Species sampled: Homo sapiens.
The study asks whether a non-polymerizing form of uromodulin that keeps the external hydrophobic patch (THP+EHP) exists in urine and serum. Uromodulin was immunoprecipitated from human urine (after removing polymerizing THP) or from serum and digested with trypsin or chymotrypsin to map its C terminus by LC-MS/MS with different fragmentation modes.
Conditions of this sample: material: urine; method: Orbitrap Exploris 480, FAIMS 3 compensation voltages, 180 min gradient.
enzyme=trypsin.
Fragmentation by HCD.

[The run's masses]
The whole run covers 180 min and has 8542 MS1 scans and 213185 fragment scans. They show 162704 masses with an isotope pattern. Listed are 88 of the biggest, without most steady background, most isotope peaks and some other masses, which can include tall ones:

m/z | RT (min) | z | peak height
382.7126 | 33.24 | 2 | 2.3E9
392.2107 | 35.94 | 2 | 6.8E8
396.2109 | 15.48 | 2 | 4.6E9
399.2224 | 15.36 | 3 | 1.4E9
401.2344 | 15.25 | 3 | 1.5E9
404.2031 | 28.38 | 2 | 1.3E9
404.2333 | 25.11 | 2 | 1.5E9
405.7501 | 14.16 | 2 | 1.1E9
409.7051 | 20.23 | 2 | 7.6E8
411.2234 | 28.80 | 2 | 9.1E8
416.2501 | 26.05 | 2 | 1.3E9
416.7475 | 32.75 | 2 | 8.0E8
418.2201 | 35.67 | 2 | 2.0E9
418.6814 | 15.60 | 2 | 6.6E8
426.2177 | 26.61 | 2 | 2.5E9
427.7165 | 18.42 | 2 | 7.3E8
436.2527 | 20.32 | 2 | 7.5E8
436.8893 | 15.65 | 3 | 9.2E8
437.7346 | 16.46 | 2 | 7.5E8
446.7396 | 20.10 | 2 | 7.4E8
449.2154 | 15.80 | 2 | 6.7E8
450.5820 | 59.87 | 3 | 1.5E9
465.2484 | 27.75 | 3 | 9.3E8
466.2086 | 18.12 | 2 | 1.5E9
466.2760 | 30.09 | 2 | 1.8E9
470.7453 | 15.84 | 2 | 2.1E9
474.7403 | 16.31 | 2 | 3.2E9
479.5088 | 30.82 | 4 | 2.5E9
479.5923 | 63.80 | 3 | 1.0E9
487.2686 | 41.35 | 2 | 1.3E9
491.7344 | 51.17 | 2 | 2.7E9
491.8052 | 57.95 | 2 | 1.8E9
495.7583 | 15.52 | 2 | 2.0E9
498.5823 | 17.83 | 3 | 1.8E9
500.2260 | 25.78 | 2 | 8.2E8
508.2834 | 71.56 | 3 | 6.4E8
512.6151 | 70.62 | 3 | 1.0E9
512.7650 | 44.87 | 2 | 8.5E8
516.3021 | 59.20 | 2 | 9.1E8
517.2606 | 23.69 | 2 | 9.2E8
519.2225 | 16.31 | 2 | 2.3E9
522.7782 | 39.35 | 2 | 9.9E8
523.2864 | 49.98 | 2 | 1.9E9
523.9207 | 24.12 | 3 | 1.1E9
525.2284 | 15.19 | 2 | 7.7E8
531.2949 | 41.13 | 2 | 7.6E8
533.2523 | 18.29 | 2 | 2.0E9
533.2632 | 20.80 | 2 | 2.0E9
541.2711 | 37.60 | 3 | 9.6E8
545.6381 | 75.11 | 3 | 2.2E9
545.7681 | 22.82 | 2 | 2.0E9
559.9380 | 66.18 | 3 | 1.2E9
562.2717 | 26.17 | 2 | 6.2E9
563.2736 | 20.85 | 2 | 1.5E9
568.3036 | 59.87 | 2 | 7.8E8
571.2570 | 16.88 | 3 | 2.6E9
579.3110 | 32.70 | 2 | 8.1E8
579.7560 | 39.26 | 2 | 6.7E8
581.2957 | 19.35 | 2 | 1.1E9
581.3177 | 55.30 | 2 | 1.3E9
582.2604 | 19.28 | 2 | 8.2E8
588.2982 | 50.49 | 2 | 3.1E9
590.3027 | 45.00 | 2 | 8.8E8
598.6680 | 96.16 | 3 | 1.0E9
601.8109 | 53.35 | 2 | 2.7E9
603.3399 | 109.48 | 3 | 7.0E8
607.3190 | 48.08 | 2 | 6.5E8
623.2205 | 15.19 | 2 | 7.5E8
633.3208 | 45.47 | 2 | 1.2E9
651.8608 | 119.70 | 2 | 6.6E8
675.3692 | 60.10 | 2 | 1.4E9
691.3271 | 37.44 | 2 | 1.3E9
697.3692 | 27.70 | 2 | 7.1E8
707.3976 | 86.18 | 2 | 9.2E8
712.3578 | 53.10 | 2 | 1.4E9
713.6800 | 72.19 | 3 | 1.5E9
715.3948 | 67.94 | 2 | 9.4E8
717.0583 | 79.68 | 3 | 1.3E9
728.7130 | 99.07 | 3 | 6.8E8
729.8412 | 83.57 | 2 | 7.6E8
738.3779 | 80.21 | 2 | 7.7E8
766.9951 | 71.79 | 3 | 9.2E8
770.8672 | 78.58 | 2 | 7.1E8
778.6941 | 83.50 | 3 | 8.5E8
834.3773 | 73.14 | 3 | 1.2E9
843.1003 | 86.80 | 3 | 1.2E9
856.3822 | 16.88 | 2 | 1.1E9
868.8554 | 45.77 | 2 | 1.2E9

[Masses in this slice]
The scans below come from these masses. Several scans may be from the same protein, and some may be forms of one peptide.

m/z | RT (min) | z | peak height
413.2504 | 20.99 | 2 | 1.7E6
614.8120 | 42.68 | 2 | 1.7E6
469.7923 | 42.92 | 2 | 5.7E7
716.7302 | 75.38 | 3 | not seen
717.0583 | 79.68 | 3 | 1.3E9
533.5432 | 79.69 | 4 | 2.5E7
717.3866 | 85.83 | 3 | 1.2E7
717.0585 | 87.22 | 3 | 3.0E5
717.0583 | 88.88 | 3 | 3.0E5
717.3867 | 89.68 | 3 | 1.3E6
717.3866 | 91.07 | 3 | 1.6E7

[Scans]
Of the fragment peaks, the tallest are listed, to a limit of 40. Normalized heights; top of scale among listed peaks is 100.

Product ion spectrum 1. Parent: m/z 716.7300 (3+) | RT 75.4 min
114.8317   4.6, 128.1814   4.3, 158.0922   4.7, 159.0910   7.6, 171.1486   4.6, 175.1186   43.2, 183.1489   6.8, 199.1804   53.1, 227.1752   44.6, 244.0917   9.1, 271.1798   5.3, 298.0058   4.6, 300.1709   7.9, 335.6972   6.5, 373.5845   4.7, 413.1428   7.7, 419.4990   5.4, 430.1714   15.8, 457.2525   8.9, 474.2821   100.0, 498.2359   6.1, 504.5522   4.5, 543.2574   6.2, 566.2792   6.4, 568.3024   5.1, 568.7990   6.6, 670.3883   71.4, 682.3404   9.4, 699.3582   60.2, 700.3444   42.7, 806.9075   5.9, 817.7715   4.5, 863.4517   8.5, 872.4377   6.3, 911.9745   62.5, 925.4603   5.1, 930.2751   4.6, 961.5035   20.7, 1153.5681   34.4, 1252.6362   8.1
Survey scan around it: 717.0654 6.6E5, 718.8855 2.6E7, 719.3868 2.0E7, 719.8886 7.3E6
Assignments: 175.1186 = y1+ | 670.3883 = y6+ | 335.6972 = y6++ | 872.4377 = y8+ | 806.9075 = y14++ | 863.4517 = y15++ | 911.9745 = y16++ | 961.5035 = y17++ | 227.1752 = b2+ | 158.0922 = y1-NH3+ | 271.1798 = y2-NH3+ | 199.1804 = a2+ | 244.0917 = internal EN
Candidate: IIVPLNNRENISDPTSPLR, high

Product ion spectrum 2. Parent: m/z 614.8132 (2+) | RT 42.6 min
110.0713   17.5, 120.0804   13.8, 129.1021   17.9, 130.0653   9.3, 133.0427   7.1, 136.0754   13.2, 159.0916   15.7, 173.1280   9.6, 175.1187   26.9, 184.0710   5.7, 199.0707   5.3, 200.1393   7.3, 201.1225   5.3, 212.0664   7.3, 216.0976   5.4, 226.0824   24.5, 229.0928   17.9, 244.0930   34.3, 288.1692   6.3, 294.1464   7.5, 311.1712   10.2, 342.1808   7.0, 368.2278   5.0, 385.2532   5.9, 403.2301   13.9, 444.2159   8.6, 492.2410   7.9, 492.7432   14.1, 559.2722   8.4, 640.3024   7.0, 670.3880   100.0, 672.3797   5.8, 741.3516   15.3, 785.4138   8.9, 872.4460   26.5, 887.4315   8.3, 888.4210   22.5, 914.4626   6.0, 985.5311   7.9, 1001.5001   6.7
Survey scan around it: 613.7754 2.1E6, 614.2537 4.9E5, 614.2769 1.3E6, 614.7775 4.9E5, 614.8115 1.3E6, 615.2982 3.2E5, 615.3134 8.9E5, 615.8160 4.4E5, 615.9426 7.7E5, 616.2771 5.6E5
Relative to scan 1, the neutral mass is about 919.56 Da lighter. Recurring here: scan 1's y1+, y6+ and y8+.
Assignments: 175.1187 = y1+ | 385.2532 = y3+ | 670.3880 = y6+ | 785.4138 = y7+ | 872.4460 = y8+ | 985.5311 = y9+ | 244.0930 = b2+ | 368.2278 = y3-NH3+ | 226.0824 = b2-H2O+ | 216.0976 = a2+ | 173.1280 = internal IS-CO | 201.1225 = internal IS
Candidate: ENISDPTSPLR, very high
Looks chimeric with: NNLFTSSAGYR [z=2] - 229.0928 = b2+ | 640.3024 = y6+ | 741.3516 = y7+ | 888.4210 = y8+ | 1001.5001 = y9+

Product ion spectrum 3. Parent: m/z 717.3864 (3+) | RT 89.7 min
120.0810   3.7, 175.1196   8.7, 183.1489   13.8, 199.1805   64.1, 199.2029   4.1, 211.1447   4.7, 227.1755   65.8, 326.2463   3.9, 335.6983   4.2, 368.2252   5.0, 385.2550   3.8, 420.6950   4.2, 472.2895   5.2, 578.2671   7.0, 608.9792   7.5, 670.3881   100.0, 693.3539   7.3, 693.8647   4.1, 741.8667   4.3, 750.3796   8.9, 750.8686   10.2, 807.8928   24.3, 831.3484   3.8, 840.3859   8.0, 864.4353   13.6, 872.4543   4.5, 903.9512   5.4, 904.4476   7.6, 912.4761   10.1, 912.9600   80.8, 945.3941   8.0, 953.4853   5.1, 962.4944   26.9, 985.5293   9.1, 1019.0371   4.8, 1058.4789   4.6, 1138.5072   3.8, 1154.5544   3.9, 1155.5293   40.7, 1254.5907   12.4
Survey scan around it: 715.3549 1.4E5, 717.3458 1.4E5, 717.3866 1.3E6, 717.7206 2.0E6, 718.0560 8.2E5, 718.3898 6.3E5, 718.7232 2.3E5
Against scan 1, this peptide measures about 1.97 Da heavier. The peaks in common include that scan's b2+, y1+, y6+, y6++ and y8+. Moved by the same mass, divided by the ion's charge: that scan's y14++ to 807.8928, y15++ to 864.4353, y16++ to 912.9600, y17++ to 962.4944.
Assignments: 175.1196 = y1+ | 385.2550 = y3+ | 472.2895 = y4+ | 670.3881 = y6+ | 335.6983 = y6++ | 872.4543 = y8+ | 985.5293 = y9+ | 693.3539 = y12++ | 750.8686 = y13++ | 807.8928 = y14++ | 864.4353 = y15++ | 912.9600 = y16++ | 608.9792 = y16+++ | 962.4944 = y17++ | 1019.0371 = y18++ | 227.1755 = b2+ | 326.2463 = b3+ | 368.2252 = y3-NH3+ | 741.8667 = y13-H2O++ | 903.9512 = y16-H2O++ | 904.4476 = y16-NH3++ | 953.4853 = y17-H2O++ | 199.1805 = a2+ | 183.1489 = internal PL-CO | 211.1447 = internal PL
Candidate: IIVPLNN[+0.9840]REN[+0.9840]ISDPTSPLR, moderate; IIVPLN[+0.9840]NREN[+0.9840]ISDPTSPLR, very low
Positional isomers that this scan does not fully resolve.

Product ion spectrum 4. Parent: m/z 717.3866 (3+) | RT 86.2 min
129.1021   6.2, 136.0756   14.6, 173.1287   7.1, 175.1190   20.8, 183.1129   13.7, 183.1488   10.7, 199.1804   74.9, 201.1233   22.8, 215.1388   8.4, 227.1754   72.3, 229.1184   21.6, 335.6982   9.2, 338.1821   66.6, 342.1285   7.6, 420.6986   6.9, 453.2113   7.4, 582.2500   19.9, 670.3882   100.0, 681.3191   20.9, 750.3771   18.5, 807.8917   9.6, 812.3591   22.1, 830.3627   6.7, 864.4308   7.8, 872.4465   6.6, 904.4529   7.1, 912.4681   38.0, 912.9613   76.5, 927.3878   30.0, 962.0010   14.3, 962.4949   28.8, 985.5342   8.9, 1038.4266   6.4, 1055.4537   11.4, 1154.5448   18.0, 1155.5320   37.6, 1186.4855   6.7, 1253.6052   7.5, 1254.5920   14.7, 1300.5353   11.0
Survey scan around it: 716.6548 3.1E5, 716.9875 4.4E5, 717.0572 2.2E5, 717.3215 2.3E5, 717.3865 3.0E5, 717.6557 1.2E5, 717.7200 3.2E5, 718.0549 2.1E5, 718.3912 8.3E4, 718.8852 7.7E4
Compared with scan 1, this peptide measures about 1.97 Da heavier. The peaks in common include that scan's b2+, y1+, y6+, y6++ and y8+. Moved by the same mass, divided by the ion's charge: that scan's y14++ to 807.8917, y15++ to 864.4308, y16++ to 912.9613, y17++ to 962.4949.
Assignments: 175.1190 = y1+ | 670.3882 = y6+ | 335.6982 = y6++ | 872.4465 = y8+ | 985.5342 = y9+ | 750.3771 = y13++ | 807.8917 = y14++ | 864.4308 = y15++ | 912.9613 = y16++ | 962.4949 = y17++ | 227.1754 = b2+ | 904.4529 = y16-NH3++ | 199.1804 = a2+ | 173.1287 = internal IS-CO | 183.1129 = internal IS-H2O | 201.1233 = internal IS | 229.1184 = internal LN[+0.9840]
Candidate: IIVPLN[+0.9840]NREN[+0.9840]ISDPTSPLR, low; IIVPLN[+0.9840]N[+0.9840]RENISDPTSPLR, low
Positional isomers that this scan does not fully resolve.

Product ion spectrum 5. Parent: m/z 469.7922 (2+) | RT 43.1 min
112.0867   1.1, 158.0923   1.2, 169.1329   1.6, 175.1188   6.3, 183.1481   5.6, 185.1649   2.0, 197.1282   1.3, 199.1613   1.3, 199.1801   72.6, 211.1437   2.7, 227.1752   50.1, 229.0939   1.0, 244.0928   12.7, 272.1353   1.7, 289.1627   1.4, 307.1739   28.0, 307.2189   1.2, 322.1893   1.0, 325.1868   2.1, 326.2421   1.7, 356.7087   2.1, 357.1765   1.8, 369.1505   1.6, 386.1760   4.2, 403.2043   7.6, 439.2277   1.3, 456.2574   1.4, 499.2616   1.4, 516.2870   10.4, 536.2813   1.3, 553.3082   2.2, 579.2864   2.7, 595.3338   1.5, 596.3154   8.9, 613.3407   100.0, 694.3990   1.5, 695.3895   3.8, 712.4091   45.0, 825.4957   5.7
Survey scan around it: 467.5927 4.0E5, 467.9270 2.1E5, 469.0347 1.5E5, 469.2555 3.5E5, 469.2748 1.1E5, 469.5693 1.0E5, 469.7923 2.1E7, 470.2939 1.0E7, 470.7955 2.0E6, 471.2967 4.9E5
Relative to scan 1, this peptide measures about 1209.60 Da lighter. The peaks in common include scan 1's b2+ and y1+. Moved by the same mass, divided by the ion's charge: that scan's y16++ to 307.1739 (y5++ here), y17++ to 356.7087 (y6++ here).
Assignments: 175.1188 = y1+ | 289.1627 = y2+ | 403.2043 = y3+ | 516.2870 = y4+ | 613.3407 = y5+ | 307.1739 = y5++ | 712.4091 = y6+ | 356.7087 = y6++ | 825.4957 = y7+ | 227.1752 = b2+ | 326.2421 = b3+ | 158.0923 = y1-NH3+ | 272.1353 = y2-NH3+ | 386.1760 = y3-NH3+ | 499.2616 = y4-NH3+ | 596.3154 = y5-NH3+ | 695.3895 = y6-NH3+ | 199.1801 = a2+ | 169.1329 = internal VP-CO | 183.1481 = internal PL-CO | 197.1282 = internal VP | 211.1437 = internal PL | 229.0939 = internal NN | 325.1868 = internal PLN | 439.2277 = internal PLNN | 112.0867 = R-NH3 immonium
Candidate: IIVPLNNR, very high

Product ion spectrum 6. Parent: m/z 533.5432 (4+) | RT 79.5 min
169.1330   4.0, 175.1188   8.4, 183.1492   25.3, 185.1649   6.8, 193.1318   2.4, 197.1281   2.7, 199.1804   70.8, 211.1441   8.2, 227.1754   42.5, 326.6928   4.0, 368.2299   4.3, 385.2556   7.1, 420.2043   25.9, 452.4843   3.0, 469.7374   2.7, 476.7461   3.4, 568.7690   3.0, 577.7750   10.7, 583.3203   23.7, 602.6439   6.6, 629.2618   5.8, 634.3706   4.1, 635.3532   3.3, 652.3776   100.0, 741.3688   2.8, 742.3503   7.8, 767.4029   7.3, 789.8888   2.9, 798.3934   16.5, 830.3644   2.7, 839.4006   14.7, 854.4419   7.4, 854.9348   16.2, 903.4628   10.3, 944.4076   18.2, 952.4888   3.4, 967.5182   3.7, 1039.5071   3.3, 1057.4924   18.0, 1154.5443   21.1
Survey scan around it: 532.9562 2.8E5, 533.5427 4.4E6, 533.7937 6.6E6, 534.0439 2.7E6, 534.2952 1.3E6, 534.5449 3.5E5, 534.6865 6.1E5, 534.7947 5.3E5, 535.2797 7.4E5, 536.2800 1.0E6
Assignments: 175.1188 = y1+ | 385.2556 = y3+ | 193.1318 = y3++ | 741.3688 = y13++ | 798.3934 = y14++ | 854.9348 = y15++ | 903.4628 = y16++ | 602.6439 = y16+++ | 227.1754 = b2+ | 368.2299 = y3-NH3+ | 652.3776 = y6-H2O+ | 326.6928 = y6-H2O++ | 767.4029 = y7-H2O+ | 854.4419 = y8-H2O+ | 967.5182 = y9-H2O+ | 199.1804 = a2+ | 169.1330 = internal VP-CO | 183.1492 = internal PL-CO | 197.1281 = internal VP | 211.1441 = internal PL
Candidate: IIVPLNN[-17.0265]RENISDPTSPLR, very low; IIVPLNNREN[-17.0265]ISDPTSPLR, very low
Positional isomers that this scan does not fully resolve.

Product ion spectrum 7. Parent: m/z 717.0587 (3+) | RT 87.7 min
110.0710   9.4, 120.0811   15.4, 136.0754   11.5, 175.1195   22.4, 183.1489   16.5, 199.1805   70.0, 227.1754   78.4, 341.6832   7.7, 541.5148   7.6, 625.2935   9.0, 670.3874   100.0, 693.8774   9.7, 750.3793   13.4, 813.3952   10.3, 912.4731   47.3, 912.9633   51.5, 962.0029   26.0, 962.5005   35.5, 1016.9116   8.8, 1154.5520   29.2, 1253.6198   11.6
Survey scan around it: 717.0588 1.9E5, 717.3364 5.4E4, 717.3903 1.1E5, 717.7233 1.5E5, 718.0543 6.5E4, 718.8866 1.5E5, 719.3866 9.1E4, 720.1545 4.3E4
Assignments: 175.1195 = y1+ | 670.3874 = y6+ | 750.3793 = y13++ | 912.4731 = y16++ | 962.0029 = y17++ | 227.1754 = b2+ | 199.1805 = a2+ | 962.5005 = y17++ isotope
Candidate: IIVPLNNREN[+0.9840]ISDPTSPLR, low; IIVPLNN[+0.9840]RENISDPTSPLR, very low
Positional isomers that this scan does not fully resolve.

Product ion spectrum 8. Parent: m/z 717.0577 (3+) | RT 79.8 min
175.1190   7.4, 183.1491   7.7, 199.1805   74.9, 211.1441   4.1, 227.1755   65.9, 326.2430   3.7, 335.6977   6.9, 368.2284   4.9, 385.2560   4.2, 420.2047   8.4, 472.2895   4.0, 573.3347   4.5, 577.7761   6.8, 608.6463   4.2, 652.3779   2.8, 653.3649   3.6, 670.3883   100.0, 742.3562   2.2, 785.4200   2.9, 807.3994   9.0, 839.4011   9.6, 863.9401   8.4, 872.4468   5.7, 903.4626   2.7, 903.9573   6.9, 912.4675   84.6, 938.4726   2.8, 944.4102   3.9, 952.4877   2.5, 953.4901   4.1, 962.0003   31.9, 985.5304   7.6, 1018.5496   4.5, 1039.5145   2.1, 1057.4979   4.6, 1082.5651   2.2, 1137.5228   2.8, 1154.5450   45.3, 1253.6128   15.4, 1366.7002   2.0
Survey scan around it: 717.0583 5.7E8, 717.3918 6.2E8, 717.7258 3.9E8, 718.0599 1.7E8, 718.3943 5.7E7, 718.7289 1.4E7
Assignments: 175.1190 = y1+ | 385.2560 = y3+ | 472.2895 = y4+ | 573.3347 = y5+ | 670.3883 = y6+ | 335.6977 = y6++ | 785.4200 = y7+ | 872.4468 = y8+ | 985.5304 = y9+ | 807.3994 = y14++ | 863.9401 = y15++ | 912.4675 = y16++ | 608.6463 = y16+++ | 962.0003 = y17++ | 1018.5496 = y18++ | 227.1755 = b2+ | 326.2430 = b3+ | 368.2284 = y3-NH3+ | 652.3779 = y6-H2O+ | 653.3649 = y6-NH3+ | 903.4626 = y16-H2O++ | 903.9573 = y16-NH3++ | 953.4901 = y17-NH3++ | 199.1805 = a2+ | 183.1491 = internal PL-CO | 211.1441 = internal PL
Candidate: IIVPLNNREN[+0.9840]ISDPTSPLR, low; IIVPLNN[+0.9840]RENISDPTSPLR, very low; IIVPLN[+0.9840]NRENISDPTSPLR, very low
Positional isomers that this scan does not fully resolve.

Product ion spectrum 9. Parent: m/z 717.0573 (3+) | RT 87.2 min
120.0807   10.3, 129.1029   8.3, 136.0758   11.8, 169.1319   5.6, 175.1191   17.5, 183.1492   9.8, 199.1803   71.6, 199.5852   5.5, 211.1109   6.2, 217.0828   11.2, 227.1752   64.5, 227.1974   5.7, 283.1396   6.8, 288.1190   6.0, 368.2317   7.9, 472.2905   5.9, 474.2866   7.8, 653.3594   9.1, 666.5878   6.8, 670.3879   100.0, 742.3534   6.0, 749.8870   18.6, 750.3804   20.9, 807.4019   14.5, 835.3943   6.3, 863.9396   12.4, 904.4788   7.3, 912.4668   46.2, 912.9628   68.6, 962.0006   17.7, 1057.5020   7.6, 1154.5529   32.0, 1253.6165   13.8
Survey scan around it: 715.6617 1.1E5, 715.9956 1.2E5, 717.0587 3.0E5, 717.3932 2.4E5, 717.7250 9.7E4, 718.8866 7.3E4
Assignments: 175.1191 = y1+ | 472.2905 = y4+ | 670.3879 = y6+ | 749.8870 = y13++ | 807.4019 = y14++ | 863.9396 = y15++ | 912.4668 = y16++ | 962.0006 = y17++ | 227.1752 = b2+ | 368.2317 = y3-NH3+ | 653.3594 = y6-NH3+ | 199.1803 = a2+ | 912.9628 = y16++ isotope
Candidate: IIVPLN[+0.9840]NRENISDPTSPLR, low; IIVPLNNREN[+0.9840]ISDPTSPLR, very low; IIVPLNN[+0.9840]RENISDPTSPLR, very low
Positional isomers that this scan does not fully resolve.

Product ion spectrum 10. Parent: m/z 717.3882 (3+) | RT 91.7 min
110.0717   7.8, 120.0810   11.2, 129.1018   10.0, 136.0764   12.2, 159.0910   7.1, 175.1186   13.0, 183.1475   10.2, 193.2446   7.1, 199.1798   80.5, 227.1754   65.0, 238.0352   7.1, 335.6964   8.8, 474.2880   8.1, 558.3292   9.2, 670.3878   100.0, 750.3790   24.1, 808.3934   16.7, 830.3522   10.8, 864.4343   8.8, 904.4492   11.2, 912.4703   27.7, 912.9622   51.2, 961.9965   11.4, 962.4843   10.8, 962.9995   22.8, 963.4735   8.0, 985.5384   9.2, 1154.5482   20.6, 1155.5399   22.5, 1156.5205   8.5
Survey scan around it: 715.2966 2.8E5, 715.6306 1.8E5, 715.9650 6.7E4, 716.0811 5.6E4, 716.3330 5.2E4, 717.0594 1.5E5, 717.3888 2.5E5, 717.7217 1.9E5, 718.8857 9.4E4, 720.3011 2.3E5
Assignments: 175.1186 = y1+ | 670.3878 = y6+ | 335.6964 = y6++ | 985.5384 = y9+ | 750.3790 = y13++ | 864.4343 = y15++ | 912.9622 = y16++ | 962.4843 = y17++ | 227.1754 = b2+ | 904.4492 = y16-NH3++ | 199.1798 = a2+
Candidate: IIVPLN[+0.9840]NREN[+0.9840]ISDPTSPLR, low; IIVPLN[+0.9840]N[+0.9840]RENISDPTSPLR, very low
Positional isomers that this scan does not fully resolve.

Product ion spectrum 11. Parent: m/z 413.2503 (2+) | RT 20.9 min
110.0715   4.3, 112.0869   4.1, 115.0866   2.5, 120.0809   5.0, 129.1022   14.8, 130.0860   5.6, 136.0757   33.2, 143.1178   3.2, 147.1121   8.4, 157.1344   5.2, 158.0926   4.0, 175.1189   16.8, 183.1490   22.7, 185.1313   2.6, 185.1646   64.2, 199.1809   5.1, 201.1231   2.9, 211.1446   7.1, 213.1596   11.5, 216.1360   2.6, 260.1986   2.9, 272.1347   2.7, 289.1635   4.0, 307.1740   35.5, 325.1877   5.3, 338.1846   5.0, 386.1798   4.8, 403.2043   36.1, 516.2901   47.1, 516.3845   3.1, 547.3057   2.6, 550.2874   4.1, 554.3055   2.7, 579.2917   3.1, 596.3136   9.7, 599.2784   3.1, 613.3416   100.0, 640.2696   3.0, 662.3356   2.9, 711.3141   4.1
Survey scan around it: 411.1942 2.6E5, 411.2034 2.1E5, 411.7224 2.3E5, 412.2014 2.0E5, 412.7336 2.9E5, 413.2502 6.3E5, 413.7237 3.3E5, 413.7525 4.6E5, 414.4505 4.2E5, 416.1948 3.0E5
Compared with scan 5, the neutral mass is about 113.08 Da lighter. Recurring here: that scan's y1+, y2+, y3+, y4+, y5+ and y5++. Moved by the same mass: scan 5's b3+ to 213.1596 (b2+ here).
Assignments: 175.1189 = y1+ | 289.1635 = y2+ | 403.2043 = y3+ | 516.2901 = y4+ | 613.3416 = y5+ | 307.1740 = y5++ | 213.1596 = b2+ | 158.0926 = y1-NH3+ | 272.1347 = y2-NH3+ | 386.1798 = y3-NH3+ | 596.3136 = y5-NH3+ | 185.1646 = a2+ | 183.1490 = internal PL-CO | 211.1446 = internal PL | 325.1877 = internal PLN | 112.0869 = R-NH3 immonium
Candidate: IVPLNNR, very high

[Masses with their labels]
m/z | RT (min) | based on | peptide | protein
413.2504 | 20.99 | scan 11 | IVPLNNR | JCHAIN
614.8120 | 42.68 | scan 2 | ENISDPTSPLR | JCHAIN
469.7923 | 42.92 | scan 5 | IIVPLNNR | JCHAIN
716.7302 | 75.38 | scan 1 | IIVPLNNRENISDPTSPLR | JCHAIN
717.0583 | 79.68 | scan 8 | IIVPLNNREN[+0.9840]ISDPTSPLR (site uncertain) | JCHAIN
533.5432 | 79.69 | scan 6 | IIVPLNN[-17.0265]RENISDPTSPLR (only a guess) | JCHAIN, if the peptide is right
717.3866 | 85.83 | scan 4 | IIVPLN[+0.9840]NREN[+0.9840]ISDPTSPLR (site uncertain) | JCHAIN
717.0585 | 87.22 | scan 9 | IIVPLN[+0.9840]NRENISDPTSPLR (site uncertain) | JCHAIN
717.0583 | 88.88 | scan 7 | IIVPLNNREN[+0.9840]ISDPTSPLR (site uncertain) | JCHAIN
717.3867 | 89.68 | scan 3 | IIVPLNN[+0.9840]REN[+0.9840]ISDPTSPLR (site uncertain) | JCHAIN
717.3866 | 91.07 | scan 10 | IIVPLN[+0.9840]NREN[+0.9840]ISDPTSPLR (site uncertain) | JCHAIN

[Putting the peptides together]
- Scans 1, 2, 3, 4, 5, 7, 8, 9, 10 and 11: 4 peptides of Immunoglobulin J chain (JCHAIN, P01591). These scans cover residues 62-80 of its 159 residues. Scan 6 may belong here too.